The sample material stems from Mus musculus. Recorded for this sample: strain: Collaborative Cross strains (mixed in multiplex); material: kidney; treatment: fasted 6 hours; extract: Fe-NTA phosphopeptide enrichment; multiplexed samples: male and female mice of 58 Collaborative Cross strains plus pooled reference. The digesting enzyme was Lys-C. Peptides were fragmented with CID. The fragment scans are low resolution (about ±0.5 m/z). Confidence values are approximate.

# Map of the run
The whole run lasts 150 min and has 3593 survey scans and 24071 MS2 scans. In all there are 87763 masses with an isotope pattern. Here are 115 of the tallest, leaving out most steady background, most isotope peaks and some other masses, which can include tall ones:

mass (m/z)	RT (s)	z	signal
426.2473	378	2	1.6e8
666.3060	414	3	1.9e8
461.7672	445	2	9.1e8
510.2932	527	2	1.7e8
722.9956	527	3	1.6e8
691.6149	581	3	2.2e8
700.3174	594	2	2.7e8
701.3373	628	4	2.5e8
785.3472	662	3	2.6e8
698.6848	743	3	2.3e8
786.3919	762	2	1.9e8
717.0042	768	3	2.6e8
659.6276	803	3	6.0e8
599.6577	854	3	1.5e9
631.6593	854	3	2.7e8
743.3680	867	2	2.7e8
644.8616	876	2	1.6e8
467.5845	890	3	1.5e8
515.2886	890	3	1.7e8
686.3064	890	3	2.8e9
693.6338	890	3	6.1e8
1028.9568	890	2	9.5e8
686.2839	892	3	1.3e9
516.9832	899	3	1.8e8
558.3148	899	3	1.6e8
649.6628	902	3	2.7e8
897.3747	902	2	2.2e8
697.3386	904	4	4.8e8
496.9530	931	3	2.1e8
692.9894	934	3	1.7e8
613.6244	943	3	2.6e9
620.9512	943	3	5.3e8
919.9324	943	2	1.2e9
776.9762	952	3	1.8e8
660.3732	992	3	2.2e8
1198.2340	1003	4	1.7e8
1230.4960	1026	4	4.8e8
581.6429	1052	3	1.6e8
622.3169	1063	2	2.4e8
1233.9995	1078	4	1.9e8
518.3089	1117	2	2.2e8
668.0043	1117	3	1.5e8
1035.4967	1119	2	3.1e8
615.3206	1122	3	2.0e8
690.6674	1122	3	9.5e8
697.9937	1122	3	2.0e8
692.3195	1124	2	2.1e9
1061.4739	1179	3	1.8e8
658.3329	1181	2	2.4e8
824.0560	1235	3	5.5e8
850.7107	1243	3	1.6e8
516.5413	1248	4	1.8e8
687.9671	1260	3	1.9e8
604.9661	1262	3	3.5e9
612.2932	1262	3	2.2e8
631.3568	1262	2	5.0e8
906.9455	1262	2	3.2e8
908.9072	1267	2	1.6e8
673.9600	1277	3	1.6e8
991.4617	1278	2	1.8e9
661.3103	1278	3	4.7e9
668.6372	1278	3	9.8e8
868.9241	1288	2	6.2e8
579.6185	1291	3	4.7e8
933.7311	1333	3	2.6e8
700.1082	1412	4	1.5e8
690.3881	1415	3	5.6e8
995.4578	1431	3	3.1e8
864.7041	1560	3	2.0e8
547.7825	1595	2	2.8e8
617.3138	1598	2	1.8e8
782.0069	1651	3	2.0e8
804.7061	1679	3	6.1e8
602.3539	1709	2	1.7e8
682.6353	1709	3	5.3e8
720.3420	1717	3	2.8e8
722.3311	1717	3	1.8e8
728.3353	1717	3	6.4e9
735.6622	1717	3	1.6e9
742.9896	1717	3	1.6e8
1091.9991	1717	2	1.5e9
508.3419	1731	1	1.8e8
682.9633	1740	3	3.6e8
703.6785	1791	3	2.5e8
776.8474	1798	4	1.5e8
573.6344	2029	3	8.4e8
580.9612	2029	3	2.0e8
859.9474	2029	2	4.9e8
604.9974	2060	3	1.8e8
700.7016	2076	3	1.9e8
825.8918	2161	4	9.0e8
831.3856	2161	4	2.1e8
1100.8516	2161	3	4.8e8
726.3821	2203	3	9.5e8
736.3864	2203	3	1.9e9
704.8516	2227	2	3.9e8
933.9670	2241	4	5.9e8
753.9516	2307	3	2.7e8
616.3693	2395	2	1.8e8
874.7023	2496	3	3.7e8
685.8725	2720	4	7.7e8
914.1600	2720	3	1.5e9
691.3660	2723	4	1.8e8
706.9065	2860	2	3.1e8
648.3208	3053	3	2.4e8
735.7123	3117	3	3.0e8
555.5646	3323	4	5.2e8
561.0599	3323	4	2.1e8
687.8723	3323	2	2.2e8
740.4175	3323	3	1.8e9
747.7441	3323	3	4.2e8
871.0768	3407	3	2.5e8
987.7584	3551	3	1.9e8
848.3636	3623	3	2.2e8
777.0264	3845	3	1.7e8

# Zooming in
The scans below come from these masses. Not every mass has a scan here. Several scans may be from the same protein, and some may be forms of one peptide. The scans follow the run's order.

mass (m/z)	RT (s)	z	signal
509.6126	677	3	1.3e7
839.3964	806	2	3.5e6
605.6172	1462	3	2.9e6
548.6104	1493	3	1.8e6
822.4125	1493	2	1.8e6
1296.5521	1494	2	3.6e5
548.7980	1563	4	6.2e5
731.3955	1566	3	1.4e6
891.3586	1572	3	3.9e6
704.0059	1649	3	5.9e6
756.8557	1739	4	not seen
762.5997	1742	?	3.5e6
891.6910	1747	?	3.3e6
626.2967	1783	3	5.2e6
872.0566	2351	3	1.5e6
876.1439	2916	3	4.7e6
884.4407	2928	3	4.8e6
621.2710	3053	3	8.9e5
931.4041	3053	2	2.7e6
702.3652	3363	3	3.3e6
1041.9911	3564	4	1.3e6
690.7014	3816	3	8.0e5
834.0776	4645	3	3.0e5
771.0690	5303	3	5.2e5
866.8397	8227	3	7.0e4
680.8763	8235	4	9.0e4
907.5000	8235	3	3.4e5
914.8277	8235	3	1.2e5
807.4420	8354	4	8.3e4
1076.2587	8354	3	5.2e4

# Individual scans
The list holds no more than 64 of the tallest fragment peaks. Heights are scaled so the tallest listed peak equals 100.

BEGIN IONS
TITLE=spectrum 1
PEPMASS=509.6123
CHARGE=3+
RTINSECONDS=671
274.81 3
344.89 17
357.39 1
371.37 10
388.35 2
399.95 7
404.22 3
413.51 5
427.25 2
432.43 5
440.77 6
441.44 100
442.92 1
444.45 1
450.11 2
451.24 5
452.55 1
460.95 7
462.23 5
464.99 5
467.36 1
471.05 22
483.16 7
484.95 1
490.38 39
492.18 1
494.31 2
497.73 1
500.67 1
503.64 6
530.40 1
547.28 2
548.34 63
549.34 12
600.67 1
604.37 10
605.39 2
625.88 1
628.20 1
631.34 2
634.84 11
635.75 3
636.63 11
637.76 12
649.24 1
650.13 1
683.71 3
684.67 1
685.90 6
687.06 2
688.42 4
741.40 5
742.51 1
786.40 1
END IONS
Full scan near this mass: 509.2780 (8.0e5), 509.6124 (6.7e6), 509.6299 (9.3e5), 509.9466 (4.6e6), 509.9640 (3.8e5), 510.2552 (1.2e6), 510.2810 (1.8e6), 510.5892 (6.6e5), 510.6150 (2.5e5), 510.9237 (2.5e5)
Peaks accounted for: y2++ = 274.81; y4-H3PO4++ = 344.89; b4++ = 371.37; b5++ = 399.95; b1 = 404.22; y5-H3PO4++ = 413.51; b6-H3PO4++ = 441.44; y1 = 451.24; y5++ = 462.23; b6++ = 490.38; y2 = 548.34; y2 13C = 549.34; b3 = 604.37; b3 13C = 605.39; y3-H3PO4 = 631.34; y4-H3PO4 = 688.42; b4 = 741.40; b4 13C = 742.51
Top candidate: [TMTpro]-VAEHGT[Phospho]PK[TMTpro] [75%]
From: Rho guanine nucleotide exchange factor 12 (Arhgef12, Q8R4H2), if the peptide is right

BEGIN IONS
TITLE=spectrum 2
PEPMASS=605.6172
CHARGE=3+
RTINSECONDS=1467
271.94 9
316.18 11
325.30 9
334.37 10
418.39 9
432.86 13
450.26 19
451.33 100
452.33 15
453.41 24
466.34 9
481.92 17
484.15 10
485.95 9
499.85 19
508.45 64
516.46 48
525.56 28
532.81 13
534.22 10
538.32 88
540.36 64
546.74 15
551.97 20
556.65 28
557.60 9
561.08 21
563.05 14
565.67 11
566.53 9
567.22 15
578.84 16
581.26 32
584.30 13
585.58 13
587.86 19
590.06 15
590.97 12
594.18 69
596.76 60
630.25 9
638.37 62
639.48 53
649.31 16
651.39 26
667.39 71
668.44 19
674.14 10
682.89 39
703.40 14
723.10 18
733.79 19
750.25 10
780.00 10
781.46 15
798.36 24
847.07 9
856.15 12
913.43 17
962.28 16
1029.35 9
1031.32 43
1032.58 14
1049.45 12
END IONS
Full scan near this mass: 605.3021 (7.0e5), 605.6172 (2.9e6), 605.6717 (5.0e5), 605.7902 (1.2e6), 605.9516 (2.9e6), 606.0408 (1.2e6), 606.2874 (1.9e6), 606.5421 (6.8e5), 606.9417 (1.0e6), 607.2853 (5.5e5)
Peaks accounted for: y3++ = 334.37; b5-H3PO4++ = 432.86; y1 = 451.33; y1 13C = 452.33; b5++ = 481.92; b6-H2O++ = 516.46; y2 = 538.32; y3 = 667.39; y3 13C = 668.44; b9++ = 682.89; b5 = 962.28; b6 = 1049.45
Top candidate: [TMTpro]-S[Phospho]EDMDSVESK[TMTpro] [98%]
From: Activating transcription factor 7-interacting protein 1 (Atf7ip, Q7TT18)

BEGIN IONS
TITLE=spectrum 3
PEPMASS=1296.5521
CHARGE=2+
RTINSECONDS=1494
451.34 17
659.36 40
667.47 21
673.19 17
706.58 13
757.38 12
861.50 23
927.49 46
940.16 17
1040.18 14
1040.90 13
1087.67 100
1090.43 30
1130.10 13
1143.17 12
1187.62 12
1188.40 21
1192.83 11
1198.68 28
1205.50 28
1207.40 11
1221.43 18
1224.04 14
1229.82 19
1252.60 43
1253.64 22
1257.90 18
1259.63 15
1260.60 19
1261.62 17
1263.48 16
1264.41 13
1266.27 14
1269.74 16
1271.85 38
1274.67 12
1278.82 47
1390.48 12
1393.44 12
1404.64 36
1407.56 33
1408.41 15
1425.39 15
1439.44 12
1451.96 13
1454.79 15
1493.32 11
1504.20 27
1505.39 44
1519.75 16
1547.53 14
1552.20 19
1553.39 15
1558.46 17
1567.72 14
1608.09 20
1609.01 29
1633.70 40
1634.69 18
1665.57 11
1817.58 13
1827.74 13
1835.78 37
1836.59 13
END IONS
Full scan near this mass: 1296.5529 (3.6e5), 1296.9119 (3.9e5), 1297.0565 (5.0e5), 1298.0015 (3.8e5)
Peaks accounted for: y1 = 451.34; b4-H3PO4 = 659.36; y3 = 667.47; b4 = 757.38; b6-H3PO4 = 861.50; y5 = 927.49; y6 = 1087.67; b8-H3PO4 = 1090.43; b8 = 1188.40; b9-H3PO4 = 1205.50; b10 = 1390.48; y9 = 1404.64; b11-H3PO4 = 1407.56; b11-H3PO4 13C = 1408.41; b11 = 1505.39; y10 = 1519.75; b12-H3PO4 = 1567.72; y11 = 1633.70; y11 13C = 1634.69; b12 = 1665.57; b14-H3PO4 = 1827.74; y13 = 1835.78; y13 13C = 1836.59
Top candidate: [TMTpro]-GS[Phospho]LDSDNDDSDC[Carbamidomethyl]PYSEK[TMTpro] [99%]
From: Electrogenic sodium bicarbonate cotransporter 1 (Slc4a4, O88343)

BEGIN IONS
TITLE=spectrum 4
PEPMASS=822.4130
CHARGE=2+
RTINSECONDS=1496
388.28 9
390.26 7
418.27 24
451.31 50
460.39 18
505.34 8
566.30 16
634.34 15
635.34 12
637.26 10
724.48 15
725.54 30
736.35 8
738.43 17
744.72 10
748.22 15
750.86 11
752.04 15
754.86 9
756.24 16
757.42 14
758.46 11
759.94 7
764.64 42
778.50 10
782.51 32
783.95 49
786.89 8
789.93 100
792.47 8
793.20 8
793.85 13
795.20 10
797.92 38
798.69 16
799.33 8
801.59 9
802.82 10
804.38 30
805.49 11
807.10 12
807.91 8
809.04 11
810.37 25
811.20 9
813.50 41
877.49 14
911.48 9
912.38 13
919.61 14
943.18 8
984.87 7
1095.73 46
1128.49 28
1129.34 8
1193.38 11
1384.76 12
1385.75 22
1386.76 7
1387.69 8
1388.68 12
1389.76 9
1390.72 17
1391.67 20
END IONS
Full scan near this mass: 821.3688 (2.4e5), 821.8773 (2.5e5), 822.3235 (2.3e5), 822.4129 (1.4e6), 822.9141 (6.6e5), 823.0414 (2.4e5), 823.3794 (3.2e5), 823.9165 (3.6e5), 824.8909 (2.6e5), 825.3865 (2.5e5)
Peaks accounted for: a1 = 390.26; b1 = 418.27; y1 = 451.31; b2 = 505.34; y2 = 566.30; b3 = 634.34; precursor-H2O++ = 813.50; b5 = 911.48; y5-H3PO4 = 912.38; y7-H3PO4 = 1128.49; y7-H3PO4 13C = 1129.34; b7 = 1193.38
Top candidate: [TMTpro]-ISENYS[Phospho]DK[TMTpro] [99%]
From: Electrogenic sodium bicarbonate cotransporter 1 (Slc4a4, O88343)

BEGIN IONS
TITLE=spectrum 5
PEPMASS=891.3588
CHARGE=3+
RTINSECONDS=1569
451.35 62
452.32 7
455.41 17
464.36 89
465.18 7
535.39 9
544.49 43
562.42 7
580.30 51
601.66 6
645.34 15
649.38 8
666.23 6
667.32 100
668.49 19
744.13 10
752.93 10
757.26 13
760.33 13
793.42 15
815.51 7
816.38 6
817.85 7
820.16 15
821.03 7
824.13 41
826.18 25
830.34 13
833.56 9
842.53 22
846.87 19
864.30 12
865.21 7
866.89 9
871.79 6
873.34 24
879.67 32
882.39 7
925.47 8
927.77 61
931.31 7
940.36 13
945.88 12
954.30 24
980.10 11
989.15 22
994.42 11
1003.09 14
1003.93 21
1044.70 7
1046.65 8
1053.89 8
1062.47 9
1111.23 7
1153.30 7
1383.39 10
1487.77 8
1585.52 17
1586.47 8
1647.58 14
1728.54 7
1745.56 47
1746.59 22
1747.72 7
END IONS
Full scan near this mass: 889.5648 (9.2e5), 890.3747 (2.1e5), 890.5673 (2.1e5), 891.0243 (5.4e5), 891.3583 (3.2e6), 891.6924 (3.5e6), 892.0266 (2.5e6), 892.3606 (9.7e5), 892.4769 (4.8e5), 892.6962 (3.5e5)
Compared with scan 3, this peptide measures about 79.96 Da heavier. The peaks in common include that scan's b4, y1 and y3. Moved by the same mass: that scan's b11 to 1585.52, b12 to 1745.56.
Peaks accounted for: y1 = 451.35; y1 13C = 452.32; y5++ = 464.36; y6++ or b3-H3PO4 = 544.49; y2-H2O = 562.42; y2 = 580.30; y7++ = 601.66; y8++ = 645.34; y3-H2O = 649.38; y3 = 667.32; y3 13C = 668.49; b11-H3PO4++ = 744.13; b4 = 757.26; y10++ = 760.33; b11++ = 793.42; y11++ = 817.85; b12-H3PO4++ = 824.13; y4 = 830.34; b12-H2O++ = 864.30; b14-H3PO4++ = 954.30; b14-H2O++ = 994.42; b16-H3PO4++ = 1062.47; b16++ = 1111.23; b7 = 1153.30; b9 = 1383.39; b11 = 1585.52; b11 13C = 1586.47; b12-H3PO4 = 1647.58; b12-NH3 = 1728.54; b12 = 1745.56; b12 13C = 1746.59
Top candidate: [TMTpro]-GS[Phospho]LDS[Phospho]DNDDSDC[Carbamidomethyl]PYSEK[TMTpro] [98%]
From: Electrogenic sodium bicarbonate cotransporter 1 (Slc4a4, O88343)

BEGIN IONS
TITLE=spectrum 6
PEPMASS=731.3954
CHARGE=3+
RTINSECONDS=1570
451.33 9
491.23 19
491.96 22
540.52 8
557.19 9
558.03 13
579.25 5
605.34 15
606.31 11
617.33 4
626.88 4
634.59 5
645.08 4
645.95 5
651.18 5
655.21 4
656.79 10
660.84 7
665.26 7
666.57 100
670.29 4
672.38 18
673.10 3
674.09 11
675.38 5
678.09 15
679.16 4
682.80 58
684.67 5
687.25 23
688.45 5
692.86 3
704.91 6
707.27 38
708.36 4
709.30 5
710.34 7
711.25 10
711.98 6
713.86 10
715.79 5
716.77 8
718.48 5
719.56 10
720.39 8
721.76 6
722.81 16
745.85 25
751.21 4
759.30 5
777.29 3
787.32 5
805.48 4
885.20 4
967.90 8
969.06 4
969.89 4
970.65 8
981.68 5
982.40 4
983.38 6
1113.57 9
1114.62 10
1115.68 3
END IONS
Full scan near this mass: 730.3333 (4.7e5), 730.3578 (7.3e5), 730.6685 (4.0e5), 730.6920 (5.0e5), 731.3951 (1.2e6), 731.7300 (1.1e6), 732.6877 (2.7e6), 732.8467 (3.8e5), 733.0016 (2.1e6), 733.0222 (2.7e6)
Peaks accounted for: y1 = 451.33; y7++ = 540.52; b7++ = 557.19; y3 = 605.34; b10++ = 711.25; b3 = 718.48; b11-H3PO4++ = 745.85; b4 = 805.48; b7 = 1113.57
Top candidate: [TMTpro]-RQESPPNPPIS[Phospho]PGK[TMTpro] [98%]
From: Activating transcription factor 7-interacting protein 1 (Atf7ip, Q7TT18)

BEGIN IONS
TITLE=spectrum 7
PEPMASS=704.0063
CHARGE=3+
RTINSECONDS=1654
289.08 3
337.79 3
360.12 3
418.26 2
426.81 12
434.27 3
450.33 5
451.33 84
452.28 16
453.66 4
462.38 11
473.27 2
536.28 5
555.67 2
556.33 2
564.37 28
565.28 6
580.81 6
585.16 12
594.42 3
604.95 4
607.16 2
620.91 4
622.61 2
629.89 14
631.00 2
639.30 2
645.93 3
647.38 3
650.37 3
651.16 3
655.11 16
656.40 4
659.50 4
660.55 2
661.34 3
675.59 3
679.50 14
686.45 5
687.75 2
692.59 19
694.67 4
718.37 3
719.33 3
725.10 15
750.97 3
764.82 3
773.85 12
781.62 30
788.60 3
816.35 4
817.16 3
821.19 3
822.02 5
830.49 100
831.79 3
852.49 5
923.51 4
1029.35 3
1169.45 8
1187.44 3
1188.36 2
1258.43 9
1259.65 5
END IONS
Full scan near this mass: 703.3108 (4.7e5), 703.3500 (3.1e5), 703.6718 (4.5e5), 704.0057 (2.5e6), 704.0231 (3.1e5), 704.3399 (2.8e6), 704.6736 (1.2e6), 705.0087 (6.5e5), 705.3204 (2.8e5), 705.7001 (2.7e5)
Peaks accounted for: y4++ = 426.81; y1 = 451.33; y1 13C = 452.28; y5++ = 462.38; y2 = 564.37; y2 13C = 565.28; b9-H3PO4++ = 580.81; b8-H2O++ = 585.16; b8++ = 594.42; b9++ = 629.89; y9++ = 647.38; b3 = 650.37; y3 = 692.59; b4-H3PO4 = 719.33; b11-H3PO4++ = 725.10; b11-H2O++ = 764.82; b11++ = 773.85; b12-H3PO4++ = 781.62; b5-H3PO4 = 816.35; b12++ = 830.49; y4 = 852.49; y5 = 923.51; b6 = 1029.35; b8-H2O = 1169.45; b8 = 1187.44; b8 13C = 1188.36; b9 = 1258.43
Top candidate: [TMTpro]-ESES[Phospho]PDSAAC[Carbamidomethyl]QIK[TMTpro] [90%]; or [TMTpro]-ES[Phospho]ESPDSAAC[Carbamidomethyl]QIK[TMTpro] [10%]
Localization is not certain.
From: InaD-like protein (Patj, Q63ZW7)

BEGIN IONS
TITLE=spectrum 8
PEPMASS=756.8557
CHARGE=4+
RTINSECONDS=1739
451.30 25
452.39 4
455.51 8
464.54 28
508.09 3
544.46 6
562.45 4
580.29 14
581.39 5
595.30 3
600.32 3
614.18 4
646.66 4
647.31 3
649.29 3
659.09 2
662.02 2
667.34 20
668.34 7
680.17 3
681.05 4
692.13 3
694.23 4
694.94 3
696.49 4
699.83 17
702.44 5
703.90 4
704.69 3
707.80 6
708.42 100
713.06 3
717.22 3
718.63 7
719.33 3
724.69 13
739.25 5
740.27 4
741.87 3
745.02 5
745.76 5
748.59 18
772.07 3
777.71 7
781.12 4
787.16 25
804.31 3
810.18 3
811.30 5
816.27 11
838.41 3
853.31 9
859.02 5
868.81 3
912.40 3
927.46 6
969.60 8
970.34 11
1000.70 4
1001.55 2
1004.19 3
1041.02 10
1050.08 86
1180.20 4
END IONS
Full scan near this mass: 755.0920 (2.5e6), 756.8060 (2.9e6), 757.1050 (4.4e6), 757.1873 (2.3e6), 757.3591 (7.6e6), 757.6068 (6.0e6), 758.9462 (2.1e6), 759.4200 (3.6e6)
Against scan 5, the neutral mass is about 352.34 Da heavier. Shared peaks include scan 5's y1, y2, y3 and y5++. Moved by the same mass, divided by the ion's charge: scan 5's b11++ to 969.60 (b12++ here).
Peaks accounted for: y1 = 451.30; y1 13C = 452.39; y5++ = 464.54; y2 = 580.29; y2 13C = 581.39; b7-H3PO4++ = 647.31; y3 = 667.34; y3 13C = 668.34; y5 = 927.46; b12++ = 969.60; b13-H3PO4++ = 1000.70
Top candidate: [TMTpro]-K[TMTpro]GS[Phospho]LDSDNDDSDC[Carbamidomethyl]PYSEK[TMTpro] [55%]; or [TMTpro]-K[TMTpro]GSLDS[Phospho]DNDDSDC[Carbamidomethyl]PYSEK[TMTpro] [35%]; or [TMTpro]-K[TMTpro]GSLDSDNDDS[Phospho]DC[Carbamidomethyl]PYSEK[TMTpro] [5%]
Localization is not certain.
From: Electrogenic sodium bicarbonate cotransporter 1 (Slc4a4, O88343)

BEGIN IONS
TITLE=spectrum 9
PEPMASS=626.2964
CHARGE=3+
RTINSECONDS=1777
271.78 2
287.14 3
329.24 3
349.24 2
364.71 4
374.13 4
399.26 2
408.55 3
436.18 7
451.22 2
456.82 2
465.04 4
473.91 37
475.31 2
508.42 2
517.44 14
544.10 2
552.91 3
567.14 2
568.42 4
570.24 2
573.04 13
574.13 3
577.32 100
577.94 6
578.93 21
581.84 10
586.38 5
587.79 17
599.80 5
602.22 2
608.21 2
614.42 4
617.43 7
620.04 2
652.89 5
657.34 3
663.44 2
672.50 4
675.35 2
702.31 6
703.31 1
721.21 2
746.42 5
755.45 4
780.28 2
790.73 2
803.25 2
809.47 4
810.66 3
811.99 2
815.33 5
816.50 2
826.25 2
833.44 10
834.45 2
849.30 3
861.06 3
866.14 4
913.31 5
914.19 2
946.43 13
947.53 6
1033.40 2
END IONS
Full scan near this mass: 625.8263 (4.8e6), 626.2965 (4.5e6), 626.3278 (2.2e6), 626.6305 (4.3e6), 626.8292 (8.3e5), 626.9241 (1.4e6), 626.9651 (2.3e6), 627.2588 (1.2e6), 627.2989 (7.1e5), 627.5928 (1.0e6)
Peaks accounted for: y4 = 436.18; y8++ = 473.91; b2-H3PO4 = 475.31; y9++ = 517.44; y10++ = 552.91; b2 or y5 = 573.04; b10-H3PO4++ = 672.50; b4-H3PO4 = 675.35; y6 = 702.31; y6 13C = 703.31; b5-H3PO4 = 746.42; b6-H3PO4 = 833.44; b6-H3PO4 13C = 834.45; y7 = 849.30; y8 = 946.43; y8 13C = 947.53; y9 = 1033.40
Top candidate: [TMTpro]-TS[Phospho]LSASPFEHSSSR [55%]; or [TMTpro]-T[Phospho]SLSASPFEHSSSR [30%]; or [TMTpro]-TSLS[Phospho]ASPFEHSSSR [15%]
Localization is not certain.
From: InaD-like protein (Patj, Q63ZW7)

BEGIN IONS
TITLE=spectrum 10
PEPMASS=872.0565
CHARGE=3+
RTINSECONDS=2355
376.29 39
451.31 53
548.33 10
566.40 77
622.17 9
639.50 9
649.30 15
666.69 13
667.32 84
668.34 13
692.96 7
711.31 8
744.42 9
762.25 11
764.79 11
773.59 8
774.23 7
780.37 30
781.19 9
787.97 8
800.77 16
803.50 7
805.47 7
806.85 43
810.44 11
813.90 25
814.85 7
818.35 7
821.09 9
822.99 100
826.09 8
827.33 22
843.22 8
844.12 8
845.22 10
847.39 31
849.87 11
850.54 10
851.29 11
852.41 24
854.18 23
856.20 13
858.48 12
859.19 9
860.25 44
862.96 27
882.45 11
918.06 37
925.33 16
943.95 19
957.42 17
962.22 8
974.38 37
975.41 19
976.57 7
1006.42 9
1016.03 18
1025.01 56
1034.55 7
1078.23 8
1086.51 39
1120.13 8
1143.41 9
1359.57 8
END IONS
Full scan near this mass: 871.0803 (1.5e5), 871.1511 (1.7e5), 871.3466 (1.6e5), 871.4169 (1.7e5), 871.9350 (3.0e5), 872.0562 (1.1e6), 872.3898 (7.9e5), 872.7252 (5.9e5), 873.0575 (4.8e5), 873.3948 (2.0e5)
Peaks accounted for: b1 = 376.29; y1 = 451.31; y2-H2O = 548.33; y2 = 566.40; y3-H2O = 649.30; y3 = 667.32; y3 13C = 668.34; y9++ = 692.96; b4 = 711.31; y11++ = 764.79; y4 = 780.37; y4 13C = 781.19; b13++ = 882.45; b14++ = 918.06; b15-H3PO4++ = 925.33; b6 = 957.42; b15++ = 974.38; b16-H2O++ = 1016.03; b16++ = 1025.01; b7 = 1086.51; y17++ = 1120.13; b8 = 1143.41; b10 = 1359.57
Top candidate: [TMTpro]-APS[Phospho]ADMEGSEEDC[Carbamidomethyl]ALTDK[TMTpro] [99%]
From: InaD-like protein (Patj, Q63ZW7)

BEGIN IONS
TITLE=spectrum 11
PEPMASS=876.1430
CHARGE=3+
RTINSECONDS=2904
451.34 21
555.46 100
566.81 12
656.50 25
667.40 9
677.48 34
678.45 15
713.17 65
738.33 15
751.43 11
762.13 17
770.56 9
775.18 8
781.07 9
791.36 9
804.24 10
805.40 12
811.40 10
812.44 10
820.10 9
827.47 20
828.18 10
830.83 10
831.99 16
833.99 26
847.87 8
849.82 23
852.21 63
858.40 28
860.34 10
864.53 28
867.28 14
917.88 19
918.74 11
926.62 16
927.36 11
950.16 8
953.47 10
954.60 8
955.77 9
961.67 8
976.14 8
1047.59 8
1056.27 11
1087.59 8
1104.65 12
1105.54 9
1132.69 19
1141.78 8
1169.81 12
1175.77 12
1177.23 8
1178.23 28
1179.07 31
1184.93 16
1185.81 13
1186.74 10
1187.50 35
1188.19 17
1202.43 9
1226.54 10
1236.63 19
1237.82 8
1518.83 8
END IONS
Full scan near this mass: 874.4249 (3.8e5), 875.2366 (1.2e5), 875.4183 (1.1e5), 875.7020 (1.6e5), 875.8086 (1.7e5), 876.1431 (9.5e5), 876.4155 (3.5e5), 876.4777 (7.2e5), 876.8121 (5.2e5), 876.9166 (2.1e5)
Peaks accounted for: y1 = 451.34; y4++ = 555.46; y6++ = 656.50; y3 = 677.48; y3 13C = 678.45; y7++ = 713.17; y8++ = 770.56; y9++ = 827.47; b5 = 860.34; b12-H3PO4++ = 926.62; y14-H3PO4++ = 1056.27; b7 = 1087.59; b8 = 1202.43
Top candidate: [TMTpro]-LTSS[Phospho]SLNDISDK[TMTpro]PEK[TMTpro] [40%]; or [TMTpro]-LTS[Phospho]SSLNDISDK[TMTpro]PEK[TMTpro] [25%]; or [TMTpro]-LT[Phospho]SSSLNDISDK[TMTpro]PEK[TMTpro] [15%]; or [TMTpro]-LTSSS[Phospho]LNDISDK[TMTpro]PEK[TMTpro] [15%]
Localization is not certain.
From: Electrogenic sodium bicarbonate cotransporter 1 (Slc4a4, O88343)

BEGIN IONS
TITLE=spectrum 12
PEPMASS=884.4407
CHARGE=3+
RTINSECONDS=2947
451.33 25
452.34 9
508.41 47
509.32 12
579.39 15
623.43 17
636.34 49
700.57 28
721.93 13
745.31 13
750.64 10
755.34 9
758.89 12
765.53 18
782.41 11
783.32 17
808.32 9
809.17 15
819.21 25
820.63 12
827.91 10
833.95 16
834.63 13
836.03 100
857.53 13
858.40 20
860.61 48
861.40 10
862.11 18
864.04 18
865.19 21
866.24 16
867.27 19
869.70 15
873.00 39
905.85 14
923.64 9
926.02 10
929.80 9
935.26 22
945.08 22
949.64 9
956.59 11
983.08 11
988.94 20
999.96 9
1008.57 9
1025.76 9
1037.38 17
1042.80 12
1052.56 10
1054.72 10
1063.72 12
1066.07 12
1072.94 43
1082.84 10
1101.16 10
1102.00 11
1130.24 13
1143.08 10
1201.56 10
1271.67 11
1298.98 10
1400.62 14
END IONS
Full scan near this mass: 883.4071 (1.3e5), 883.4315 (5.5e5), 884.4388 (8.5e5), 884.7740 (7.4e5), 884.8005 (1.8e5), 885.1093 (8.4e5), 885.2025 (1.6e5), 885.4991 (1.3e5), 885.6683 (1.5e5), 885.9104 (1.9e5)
Peaks accounted for: y1 = 451.33; y1 13C = 452.34; y2 = 508.41; y2 13C = 509.32; y3 = 579.39; y4 = 636.34; b12++ = 700.57; b4 = 755.34; y5 = 765.53; b14++ = 808.32; b6-H3PO4 = 857.53; b15++ = 865.19; y17++ = 905.85; y7 = 923.64; b18++ = 1008.57; b20-H2O++ = 1063.72; b20++ = 1072.94; b21++ = 1101.16; b10 = 1271.67
Top candidate: [TMTpro]-S[Phospho]PADSLSSAAGASELSAEGAGK[TMTpro] [35%]; or [TMTpro]-SPADSLS[Phospho]SAAGASELSAEGAGK[TMTpro] [25%]; or [TMTpro]-SPADSLSS[Phospho]AAGASELSAEGAGK[TMTpro] [20%]; or [TMTpro]-SPADS[Phospho]LSSAAGASELSAEGAGK[TMTpro] [10%]
Localization is not certain.
From: Interferon regulatory factor 2-binding protein 2 (Irf2bp2, E9Q1P8)

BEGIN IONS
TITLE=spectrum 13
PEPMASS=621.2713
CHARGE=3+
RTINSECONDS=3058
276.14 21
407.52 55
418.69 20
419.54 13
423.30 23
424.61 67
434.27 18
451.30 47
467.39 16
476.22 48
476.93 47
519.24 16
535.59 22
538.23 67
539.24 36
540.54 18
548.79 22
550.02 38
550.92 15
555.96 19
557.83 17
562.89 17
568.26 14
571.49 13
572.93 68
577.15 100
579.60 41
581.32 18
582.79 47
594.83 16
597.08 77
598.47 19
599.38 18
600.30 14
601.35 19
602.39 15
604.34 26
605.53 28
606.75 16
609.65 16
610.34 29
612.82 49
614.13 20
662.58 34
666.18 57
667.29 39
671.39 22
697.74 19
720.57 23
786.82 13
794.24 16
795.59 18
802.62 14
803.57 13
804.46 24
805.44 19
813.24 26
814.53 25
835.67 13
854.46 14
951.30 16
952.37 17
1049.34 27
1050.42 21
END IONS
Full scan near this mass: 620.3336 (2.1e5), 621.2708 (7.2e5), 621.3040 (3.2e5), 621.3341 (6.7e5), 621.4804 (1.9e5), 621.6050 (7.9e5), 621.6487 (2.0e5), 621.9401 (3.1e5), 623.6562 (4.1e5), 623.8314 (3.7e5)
Peaks accounted for: y2 = 276.14; y6++ = 407.52; y3 = 423.30; b1 = 434.27; b6-H3PO4++ = 476.22; y4 = 538.23; b7-H3PO4++ = 550.02; y9++ = 577.15; b2 = 581.32; b8++ = 662.58; y5 = 666.18; b9-H3PO4++ = 671.39; b9++ = 720.57; b11-H3PO4++ = 795.59; y6 = 813.24; b6-H3PO4 = 951.30; b6 = 1049.34; b6 13C = 1050.42
Top candidate: [TMTpro]-EFES[Phospho]GDFQDFTR [99%]
From: Synergin gamma (Synrg, Q5SV85)

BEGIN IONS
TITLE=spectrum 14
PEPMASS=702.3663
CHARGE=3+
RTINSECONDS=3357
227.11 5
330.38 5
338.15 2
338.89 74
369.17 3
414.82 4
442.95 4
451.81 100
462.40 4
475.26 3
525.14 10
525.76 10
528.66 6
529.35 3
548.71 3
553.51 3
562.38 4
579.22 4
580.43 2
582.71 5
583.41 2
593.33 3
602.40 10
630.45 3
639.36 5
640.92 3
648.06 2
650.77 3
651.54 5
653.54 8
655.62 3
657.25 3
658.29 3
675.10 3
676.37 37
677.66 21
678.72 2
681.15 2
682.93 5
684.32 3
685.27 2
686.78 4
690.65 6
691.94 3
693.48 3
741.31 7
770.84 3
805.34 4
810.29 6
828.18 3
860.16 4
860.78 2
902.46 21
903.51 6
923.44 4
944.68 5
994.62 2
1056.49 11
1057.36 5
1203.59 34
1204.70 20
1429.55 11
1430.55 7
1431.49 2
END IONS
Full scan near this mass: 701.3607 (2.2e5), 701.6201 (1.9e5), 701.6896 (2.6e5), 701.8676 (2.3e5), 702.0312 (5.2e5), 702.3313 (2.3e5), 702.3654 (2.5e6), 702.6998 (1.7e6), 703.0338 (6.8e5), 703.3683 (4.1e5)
Peaks accounted for: y3++ = 338.89; y5++ = 451.81; b2-H3PO4 = 475.26; y6++ = 525.76; b7++ = 528.66; y2-NH3 = 562.38; y7++ = 582.71; b8-H2O++ = 593.33; b8++ = 602.40; y8++ = 639.36; b9++ = 650.77; y3 = 676.37; y9++ = 682.93; b4 = 741.31; y4 = 805.34; b5-H2O = 810.29; y5 = 902.46; y5 13C = 903.51; b6-H2O = 923.44; b7 = 1056.49; b7 13C = 1057.36; b8 = 1203.59; b8 13C = 1204.70; b10 = 1429.55; b10 13C = 1430.55
Top candidate: [TMTpro]-TS[Phospho]PASLDFPEPQK[TMTpro] [95%]
From: Chromosome alignment-maintaining phosphoprotein 1 (Champ1, Q8K327)

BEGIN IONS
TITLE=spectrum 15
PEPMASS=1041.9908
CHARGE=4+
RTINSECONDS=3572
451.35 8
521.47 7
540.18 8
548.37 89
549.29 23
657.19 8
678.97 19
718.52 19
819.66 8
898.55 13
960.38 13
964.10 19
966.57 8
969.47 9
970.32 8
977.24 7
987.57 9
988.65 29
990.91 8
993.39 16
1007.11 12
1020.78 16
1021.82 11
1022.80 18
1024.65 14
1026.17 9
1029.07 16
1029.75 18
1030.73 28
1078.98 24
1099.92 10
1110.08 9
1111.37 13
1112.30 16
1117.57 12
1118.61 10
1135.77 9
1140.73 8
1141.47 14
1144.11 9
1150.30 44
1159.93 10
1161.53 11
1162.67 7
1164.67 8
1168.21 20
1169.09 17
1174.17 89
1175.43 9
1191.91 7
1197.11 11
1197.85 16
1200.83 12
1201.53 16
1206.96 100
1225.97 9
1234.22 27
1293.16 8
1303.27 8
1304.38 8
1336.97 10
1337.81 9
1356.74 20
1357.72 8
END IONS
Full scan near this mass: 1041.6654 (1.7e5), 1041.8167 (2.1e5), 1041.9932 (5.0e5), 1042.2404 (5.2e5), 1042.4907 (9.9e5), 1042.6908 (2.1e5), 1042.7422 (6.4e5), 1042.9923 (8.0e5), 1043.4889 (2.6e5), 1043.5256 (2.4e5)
Peaks accounted for: y1 = 451.35; b2 = 521.47; y2 = 548.37; y2 13C = 549.29; b9++ = 678.97; y4 = 718.52; b13++ = 898.55; b15++ = 1030.73; b16++ = 1112.30; b26+++ = 1150.30; y8-H3PO4 = 1161.53; y8-H3PO4 13C = 1162.67; b28+++ = 1206.96; y19++ = 1293.16; b9 or b20++ = 1356.74
Top candidate: [TMTpro]-TDTTFHAYDSHTNTYYLQTFGHNT[Phospho]MDAVPK[TMTpro] [30%]; or [TMTpro]-TDTTFHAYDSHTNTYYLQT[Phospho]FGHNTMDAVPK[TMTpro] [30%]; or [TMTpro]-TDTTFHAYDSHTNT[Phospho]YYLQTFGHNTMDAVPK[TMTpro] [10%]; or [TMTpro]-TDTTFHAYDSHTNTYY[Phospho]LQTFGHNTMDAVPK[TMTpro] [10%]
Localization is not certain.
From: Solute carrier family 12 member 1 (Slc12a1, P55014), if the peptide is right

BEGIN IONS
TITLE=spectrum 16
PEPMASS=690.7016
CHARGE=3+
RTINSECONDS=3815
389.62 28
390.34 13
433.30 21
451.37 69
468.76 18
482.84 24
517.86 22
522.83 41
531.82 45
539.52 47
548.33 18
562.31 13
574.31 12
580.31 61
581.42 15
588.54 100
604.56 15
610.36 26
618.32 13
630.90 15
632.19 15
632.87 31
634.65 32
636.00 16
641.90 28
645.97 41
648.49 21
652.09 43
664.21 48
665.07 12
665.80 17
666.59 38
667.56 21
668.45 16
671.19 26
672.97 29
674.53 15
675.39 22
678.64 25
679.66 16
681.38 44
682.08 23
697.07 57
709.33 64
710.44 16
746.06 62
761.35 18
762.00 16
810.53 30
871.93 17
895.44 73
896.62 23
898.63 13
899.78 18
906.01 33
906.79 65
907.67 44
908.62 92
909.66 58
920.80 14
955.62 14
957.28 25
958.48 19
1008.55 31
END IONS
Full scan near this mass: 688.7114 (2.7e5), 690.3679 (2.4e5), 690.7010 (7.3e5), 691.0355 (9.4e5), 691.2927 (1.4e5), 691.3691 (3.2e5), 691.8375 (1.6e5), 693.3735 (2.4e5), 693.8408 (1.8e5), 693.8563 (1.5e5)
Peaks accounted for: y1-H2O or b5-H3PO4++ = 433.30; y1 = 451.37; b6++ = 531.82; b7-H3PO4++ = 539.52; y2-H2O = 562.31; y2 = 580.31; y2 13C = 581.42; b7++ = 588.54; b8++ = 681.38; b9-H3PO4++ = 697.07; y3 = 709.33; y3 13C = 710.44; b9++ = 746.06; a3 or b10-H3PO4++ = 761.35; b10++ = 810.53; y4 = 895.44; y4 13C = 896.62; y5 = 1008.55
Top candidate: [TMTpro]-T[Phospho]RFSSVLWEEK[TMTpro] [85%]; or [TMTpro]-TRFS[Phospho]SVLWEEK[TMTpro] [10%]
Localization is not certain.
From: Dehydrogenase/reductase SDR family member 4 (Dhrs4, Q99LB2)

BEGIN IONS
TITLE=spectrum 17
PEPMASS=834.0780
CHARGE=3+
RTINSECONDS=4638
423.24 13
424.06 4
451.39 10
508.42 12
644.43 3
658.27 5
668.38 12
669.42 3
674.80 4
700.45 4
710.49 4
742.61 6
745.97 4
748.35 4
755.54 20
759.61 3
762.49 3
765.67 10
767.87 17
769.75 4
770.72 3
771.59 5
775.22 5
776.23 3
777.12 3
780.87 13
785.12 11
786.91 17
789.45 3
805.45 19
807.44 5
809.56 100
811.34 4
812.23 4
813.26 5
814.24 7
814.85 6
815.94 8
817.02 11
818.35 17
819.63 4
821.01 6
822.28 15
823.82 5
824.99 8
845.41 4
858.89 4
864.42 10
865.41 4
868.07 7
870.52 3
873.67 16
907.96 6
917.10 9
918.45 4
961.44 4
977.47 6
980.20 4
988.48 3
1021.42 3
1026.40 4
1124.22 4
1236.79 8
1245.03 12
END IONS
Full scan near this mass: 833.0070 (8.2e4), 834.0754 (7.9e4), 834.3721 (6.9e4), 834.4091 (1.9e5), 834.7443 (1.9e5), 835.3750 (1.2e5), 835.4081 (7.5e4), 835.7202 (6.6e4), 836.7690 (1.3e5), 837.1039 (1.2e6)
Peaks accounted for: y1 = 451.39; y2 = 508.42; y3 = 668.38; y3 13C = 669.42; b10-H3PO4++ = 710.49; y4 = 755.54; b10++ = 759.61; y10++ = 762.49; b4 = 765.67; b11-H3PO4++ = 767.87; b11++ = 817.02; b5 or b12-H2O++ = 864.42; b13-H3PO4++ = 868.07; b12++ = 873.67; b13++ = 917.10
Top candidate: [TMTpro]-EAFLVLS[Phospho]DEEDLSC[Carbamidomethyl]GK[TMTpro] [98%]
From: Activating transcription factor 7-interacting protein 1 (Atf7ip, Q7TT18)

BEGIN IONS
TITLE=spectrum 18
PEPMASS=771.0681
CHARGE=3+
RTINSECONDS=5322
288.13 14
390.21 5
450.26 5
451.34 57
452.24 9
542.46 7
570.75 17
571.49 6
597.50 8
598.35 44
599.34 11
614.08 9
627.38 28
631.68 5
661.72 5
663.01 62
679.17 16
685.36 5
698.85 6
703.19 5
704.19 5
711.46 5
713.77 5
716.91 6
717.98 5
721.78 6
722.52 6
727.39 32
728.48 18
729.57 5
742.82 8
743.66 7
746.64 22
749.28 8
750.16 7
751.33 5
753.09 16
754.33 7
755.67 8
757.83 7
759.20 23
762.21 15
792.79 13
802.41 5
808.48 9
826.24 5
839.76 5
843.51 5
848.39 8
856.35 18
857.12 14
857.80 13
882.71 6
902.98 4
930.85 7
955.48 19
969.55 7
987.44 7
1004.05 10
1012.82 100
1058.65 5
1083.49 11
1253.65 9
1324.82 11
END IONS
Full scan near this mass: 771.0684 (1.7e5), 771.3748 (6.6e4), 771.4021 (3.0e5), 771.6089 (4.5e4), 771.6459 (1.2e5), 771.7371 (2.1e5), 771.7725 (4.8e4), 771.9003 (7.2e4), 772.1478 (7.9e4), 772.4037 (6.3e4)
Peaks accounted for: y1 = 451.34; y1 13C = 452.24; b7++ = 542.46; b8++ = 570.75; y2 = 598.35; y2 13C = 599.34; b10-H3PO4++ = 614.08; b9++ = 627.38; b10++ = 663.01; y10++ or b11-H3PO4++ = 679.17; a3 = 685.36; y3 = 727.39; b12++ = 792.79; b13-H3PO4++ or b4-H2O = 808.48; b13-H2O++ = 848.39; y4 = 856.35; b13++ = 857.80; b5 = 955.48; y5-H2O = 969.55; y5 = 987.44; y6 = 1058.65; b7 = 1083.49; b9 = 1253.65; b10 = 1324.82
Top candidate: [TMTpro]-QLS[Phospho]LEGAGLAMEEFK[TMTpro] [99%]
From: Synergin gamma (Synrg, Q5SV85)

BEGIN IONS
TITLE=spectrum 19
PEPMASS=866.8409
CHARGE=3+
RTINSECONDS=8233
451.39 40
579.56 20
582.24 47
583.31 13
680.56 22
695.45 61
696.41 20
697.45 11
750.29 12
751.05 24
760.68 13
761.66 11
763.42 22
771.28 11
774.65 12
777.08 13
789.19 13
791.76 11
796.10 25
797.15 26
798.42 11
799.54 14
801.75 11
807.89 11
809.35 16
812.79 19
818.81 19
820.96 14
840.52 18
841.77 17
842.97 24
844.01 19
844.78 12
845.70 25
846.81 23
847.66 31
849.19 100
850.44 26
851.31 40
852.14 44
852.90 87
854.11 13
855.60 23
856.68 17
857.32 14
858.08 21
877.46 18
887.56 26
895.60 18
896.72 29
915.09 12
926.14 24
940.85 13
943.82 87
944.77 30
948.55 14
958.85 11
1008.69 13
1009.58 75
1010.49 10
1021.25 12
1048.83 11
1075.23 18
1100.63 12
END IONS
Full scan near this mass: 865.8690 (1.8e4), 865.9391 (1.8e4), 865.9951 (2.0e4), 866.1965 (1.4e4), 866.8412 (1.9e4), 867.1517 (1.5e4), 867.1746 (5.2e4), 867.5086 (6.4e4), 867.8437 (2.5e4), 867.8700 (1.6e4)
Peaks accounted for: y1 = 451.39; b10++ = 579.56; y2 = 582.24; y2 13C = 583.31; b12++ = 680.56; y3 = 695.45; y3 13C = 696.41; b13++ = 760.68; b5 = 774.65; b14++ = 796.10; y12++ = 799.54; b15++ = 852.90; b6-H2O = 855.60; y5 = 895.60; b17-H2O++ = 943.82; y6 = 1008.69; b18++ = 1009.58; b9 = 1100.63
Top candidate: [TMTpro]-ITVVGVGAVGMAC[Carbamidomethyl]AISILMK[TMTpro] [90%]
From: L-lactate dehydrogenase A chain (Ldha, P06151)

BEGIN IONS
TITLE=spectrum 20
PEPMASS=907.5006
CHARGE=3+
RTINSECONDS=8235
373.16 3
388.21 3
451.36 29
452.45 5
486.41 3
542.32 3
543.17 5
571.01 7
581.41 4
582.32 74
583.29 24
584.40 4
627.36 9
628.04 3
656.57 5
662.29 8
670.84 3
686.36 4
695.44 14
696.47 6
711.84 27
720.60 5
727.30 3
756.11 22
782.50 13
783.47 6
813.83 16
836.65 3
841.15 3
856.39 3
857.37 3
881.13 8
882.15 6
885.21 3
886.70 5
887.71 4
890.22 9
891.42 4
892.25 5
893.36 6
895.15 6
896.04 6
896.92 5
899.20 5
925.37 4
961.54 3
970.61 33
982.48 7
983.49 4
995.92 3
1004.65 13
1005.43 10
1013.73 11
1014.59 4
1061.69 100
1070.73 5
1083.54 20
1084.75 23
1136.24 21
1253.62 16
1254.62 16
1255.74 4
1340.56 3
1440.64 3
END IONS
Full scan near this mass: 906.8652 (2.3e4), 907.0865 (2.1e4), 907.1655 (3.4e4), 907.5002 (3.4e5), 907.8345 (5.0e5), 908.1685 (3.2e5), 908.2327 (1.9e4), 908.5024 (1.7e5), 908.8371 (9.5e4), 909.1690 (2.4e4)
Peaks accounted for: y1 = 451.36; y1 13C = 452.45; y2 = 582.32; y2 13C = 583.29; b9++ = 627.36; b10++ = 670.84; y3 = 695.44; y3 13C = 696.47; b11-H2O++ or b11-NH3++ = 711.84; b12++ = 756.11; y4 = 782.50; y4 13C = 783.47; b13++ = 813.83; y6 = 982.48; y6 13C = 983.49; y16++ or b17-H2O++ = 1004.65; b17++ = 1013.73; b7 = 1083.54; b9 = 1253.62; b10 = 1340.56
Top candidate: [TMTpro]-GYTSWAIGLSVADLAESIMK[TMTpro] [99%]
From: L-lactate dehydrogenase A chain (Ldha, P06151)

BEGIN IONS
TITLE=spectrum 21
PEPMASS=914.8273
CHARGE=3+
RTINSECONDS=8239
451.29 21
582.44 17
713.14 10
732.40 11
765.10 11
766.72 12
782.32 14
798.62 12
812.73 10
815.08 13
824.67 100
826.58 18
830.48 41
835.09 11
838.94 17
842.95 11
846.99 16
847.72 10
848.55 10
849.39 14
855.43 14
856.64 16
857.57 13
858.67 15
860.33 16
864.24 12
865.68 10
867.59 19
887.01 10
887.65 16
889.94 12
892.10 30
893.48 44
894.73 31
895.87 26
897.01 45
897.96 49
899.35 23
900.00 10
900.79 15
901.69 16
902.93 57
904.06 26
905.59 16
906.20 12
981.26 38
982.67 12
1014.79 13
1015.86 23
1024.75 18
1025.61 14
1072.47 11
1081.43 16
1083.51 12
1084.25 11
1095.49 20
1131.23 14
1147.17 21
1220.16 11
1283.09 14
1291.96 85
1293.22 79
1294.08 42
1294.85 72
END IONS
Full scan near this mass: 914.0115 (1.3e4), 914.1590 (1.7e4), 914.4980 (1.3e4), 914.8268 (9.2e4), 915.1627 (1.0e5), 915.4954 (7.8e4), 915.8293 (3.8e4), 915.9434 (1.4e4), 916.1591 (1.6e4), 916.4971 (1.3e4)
Peaks accounted for: y1 = 451.29; y2 = 582.44; b4 = 713.14; y4 = 782.32; b13++ = 824.67; y13++ = 830.48; y14++ = 887.01; b5 = 899.35; b16++ = 981.26; y6 = 982.67; b17++ = 1024.75; b7 = 1083.51; y7 = 1095.49
Top candidate: [TMTpro]-GYTSWAIGLSVADLAESIMK[TMTpro], carrying a sodium ion in place of a proton (+21.982 Da) at an undetermined site [40%]
From: L-lactate dehydrogenase A chain (Ldha, P06151), if the peptide is right

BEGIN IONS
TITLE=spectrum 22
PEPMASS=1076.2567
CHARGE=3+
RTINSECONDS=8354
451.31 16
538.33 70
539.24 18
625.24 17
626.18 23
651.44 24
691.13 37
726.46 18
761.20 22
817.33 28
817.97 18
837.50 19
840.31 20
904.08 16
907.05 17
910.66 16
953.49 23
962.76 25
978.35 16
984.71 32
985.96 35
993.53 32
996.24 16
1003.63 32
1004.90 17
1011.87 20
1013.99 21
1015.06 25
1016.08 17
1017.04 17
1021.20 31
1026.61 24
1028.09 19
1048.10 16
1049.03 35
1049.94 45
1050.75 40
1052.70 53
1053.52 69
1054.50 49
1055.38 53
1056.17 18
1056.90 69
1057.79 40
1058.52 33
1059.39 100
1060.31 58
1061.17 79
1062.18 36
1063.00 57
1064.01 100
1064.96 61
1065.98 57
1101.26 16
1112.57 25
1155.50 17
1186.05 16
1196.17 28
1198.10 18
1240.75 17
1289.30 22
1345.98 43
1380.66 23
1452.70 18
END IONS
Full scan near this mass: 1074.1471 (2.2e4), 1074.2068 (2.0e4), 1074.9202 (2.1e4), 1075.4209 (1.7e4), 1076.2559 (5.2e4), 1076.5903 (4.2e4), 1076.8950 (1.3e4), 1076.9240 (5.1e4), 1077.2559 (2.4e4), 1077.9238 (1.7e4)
Peaks accounted for: y1 = 451.31; y2 = 538.33; y2 13C = 539.24; y3 = 651.44; b11++ = 726.46; b12-H2O++ = 761.20; y4 = 837.50; b4 = 840.31; b5 = 953.49; y5 = 984.71; y15-H2O++ = 1028.09; b17-H2O++ = 1049.03; b17++ = 1058.52; y6 = 1112.57; y7 = 1240.75; b10 or y22++ = 1380.66
Top candidate: [TMTpro]-YSVWIGGSILASLSTFQQM[Oxidation]WISK[TMTpro] [90%]
From: Actin, aortic smooth muscle (Acta2, P62737) (or a close relative)

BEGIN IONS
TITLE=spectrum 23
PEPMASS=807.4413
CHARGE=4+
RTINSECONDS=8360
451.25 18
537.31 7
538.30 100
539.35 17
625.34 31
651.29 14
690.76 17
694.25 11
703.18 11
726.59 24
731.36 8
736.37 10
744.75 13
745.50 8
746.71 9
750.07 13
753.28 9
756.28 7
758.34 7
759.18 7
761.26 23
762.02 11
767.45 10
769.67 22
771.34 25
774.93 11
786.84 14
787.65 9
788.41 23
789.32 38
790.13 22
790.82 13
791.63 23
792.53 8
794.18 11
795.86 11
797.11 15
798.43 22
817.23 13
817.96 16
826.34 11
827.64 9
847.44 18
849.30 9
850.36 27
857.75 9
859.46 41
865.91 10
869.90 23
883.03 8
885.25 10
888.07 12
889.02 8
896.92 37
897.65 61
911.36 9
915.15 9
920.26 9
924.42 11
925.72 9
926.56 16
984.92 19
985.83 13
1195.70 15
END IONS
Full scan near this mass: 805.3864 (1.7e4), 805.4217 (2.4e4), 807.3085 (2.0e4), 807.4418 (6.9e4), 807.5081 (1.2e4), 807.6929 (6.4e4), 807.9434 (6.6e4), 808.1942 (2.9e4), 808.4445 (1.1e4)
Same neutral mass as scan 22, in a different charge state and at about the same time. The peaks in common include that scan's b11++, y1, y2 and y3.
Peaks accounted for: y1 = 451.25; b2-H2O = 537.31; y2 = 538.30; y2 13C = 539.35; y3 = 651.29; b11++ = 726.59; b13++ = 826.34; b14++ = 869.90; b19++ = 1195.70
Top candidate: [TMTpro]-YSVWIGGSILASLSTFQQM[Oxidation]WISK[TMTpro] [90%]
From: Actin, aortic smooth muscle (Acta2, P62737) (or a close relative)

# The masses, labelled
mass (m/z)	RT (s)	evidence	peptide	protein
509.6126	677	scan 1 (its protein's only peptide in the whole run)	[TMTpro]-VAEHGT[Phospho]PK[TMTpro] (uncertain)	Arhgef12, if the peptide is right (rests on one peptide)
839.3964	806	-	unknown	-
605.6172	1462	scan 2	[TMTpro]-S[Phospho]EDMDSVESK[TMTpro]	Atf7ip
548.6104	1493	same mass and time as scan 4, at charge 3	[TMTpro]-ISENYS[Phospho]DK[TMTpro]	Slc4a4
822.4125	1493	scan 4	[TMTpro]-ISENYS[Phospho]DK[TMTpro]	Slc4a4
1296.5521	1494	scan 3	[TMTpro]-GS[Phospho]LDSDNDDSDC[Carbamidomethyl]PYSEK[TMTpro]	Slc4a4
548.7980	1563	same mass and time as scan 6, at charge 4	[TMTpro]-RQESPPNPPIS[Phospho]PGK[TMTpro]	Atf7ip
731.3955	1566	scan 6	[TMTpro]-RQESPPNPPIS[Phospho]PGK[TMTpro]	Atf7ip
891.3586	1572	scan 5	[TMTpro]-GS[Phospho]LDS[Phospho]DNDDSDC[Carbamidomethyl]PYSEK[TMTpro]	Slc4a4
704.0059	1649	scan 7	[TMTpro]-ESES[Phospho]PDSAAC[Carbamidomethyl]QIK[TMTpro] (site uncertain)	Patj
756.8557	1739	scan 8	[TMTpro]-K[TMTpro]GS[Phospho]LDSDNDDSDC[Carbamidomethyl]PYSEK[TMTpro] (site uncertain)	Slc4a4
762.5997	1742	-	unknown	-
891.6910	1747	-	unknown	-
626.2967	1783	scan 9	[TMTpro]-TS[Phospho]LSASPFEHSSSR (site uncertain)	Patj
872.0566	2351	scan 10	[TMTpro]-APS[Phospho]ADMEGSEEDC[Carbamidomethyl]ALTDK[TMTpro]	Patj
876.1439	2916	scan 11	[TMTpro]-LTSS[Phospho]SLNDISDK[TMTpro]PEK[TMTpro] (site uncertain)	Slc4a4
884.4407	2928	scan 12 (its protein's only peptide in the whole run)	[TMTpro]-S[Phospho]PADSLSSAAGASELSAEGAGK[TMTpro] (site uncertain)	Irf2bp2 (rests on one peptide)
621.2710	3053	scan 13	[TMTpro]-EFES[Phospho]GDFQDFTR	Synrg
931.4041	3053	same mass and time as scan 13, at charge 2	[TMTpro]-EFES[Phospho]GDFQDFTR	Synrg
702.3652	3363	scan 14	[TMTpro]-TS[Phospho]PASLDFPEPQK[TMTpro]	Champ1
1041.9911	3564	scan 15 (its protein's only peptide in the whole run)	[TMTpro]-TDTTFHAYDSHTNTYYLQTFGHNT[Phospho]MDAVPK[TMTpro] (only a guess)	Slc12a1, if the peptide is right (rests on one peptide)
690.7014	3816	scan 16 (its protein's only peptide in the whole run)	[TMTpro]-T[Phospho]RFSSVLWEEK[TMTpro] (site uncertain)	Dhrs4 (rests on one peptide)
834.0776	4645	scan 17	[TMTpro]-EAFLVLS[Phospho]DEEDLSC[Carbamidomethyl]GK[TMTpro]	Atf7ip
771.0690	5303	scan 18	[TMTpro]-QLS[Phospho]LEGAGLAMEEFK[TMTpro]	Synrg
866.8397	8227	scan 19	[TMTpro]-ITVVGVGAVGMAC[Carbamidomethyl]AISILMK[TMTpro]	Ldha
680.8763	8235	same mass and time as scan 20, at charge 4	[TMTpro]-GYTSWAIGLSVADLAESIMK[TMTpro]	Ldha
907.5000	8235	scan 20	[TMTpro]-GYTSWAIGLSVADLAESIMK[TMTpro]	Ldha
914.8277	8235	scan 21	[TMTpro]-GYTSWAIGLSVADLAESIMK[TMTpro] with a sodium ion in place of a proton (+21.982 Da); the site is not settled (only a guess)	Ldha, if the peptide is right
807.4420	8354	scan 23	[TMTpro]-YSVWIGGSILASLSTFQQM[Oxidation]WISK[TMTpro]	Acta2 (or a close relative)
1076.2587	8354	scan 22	[TMTpro]-YSVWIGGSILASLSTFQQM[Oxidation]WISK[TMTpro]	Acta2 (or a close relative)

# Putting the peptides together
- Scans 2, 6 and 17: 3 peptides of Activating transcription factor 7-interacting protein 1 (Atf7ip, Q7TT18). These scans cover residues 527-542, 593-602 and 697-710 of its 1306 residues.
- Scans 3, 4, 5, 8 and 11: 4 peptides of Electrogenic sodium bicarbonate cotransporter 1 (Slc4a4, O88343). These scans cover residues 60-67, 253-267 and 1024-1041 of its 1079 residues.
- Scans 7, 9 and 10: 3 peptides of InaD-like protein (Patj, Q63ZW7). These scans cover residues 454-467, 1213-1230 and 1397-1409 of its 1834 residues.
- Scans 13 and 18: 2 peptides of Synergin gamma (Synrg, Q5SV85). These scans cover residues 742-756 and 971-982 of its 1306 residues.
- Scans 19 and 20: 2 peptides of L-lactate dehydrogenase A chain (Ldha, P06151). These scans cover residues 23-42 and 246-265 of its 332 residues. Scan 21 may belong here too.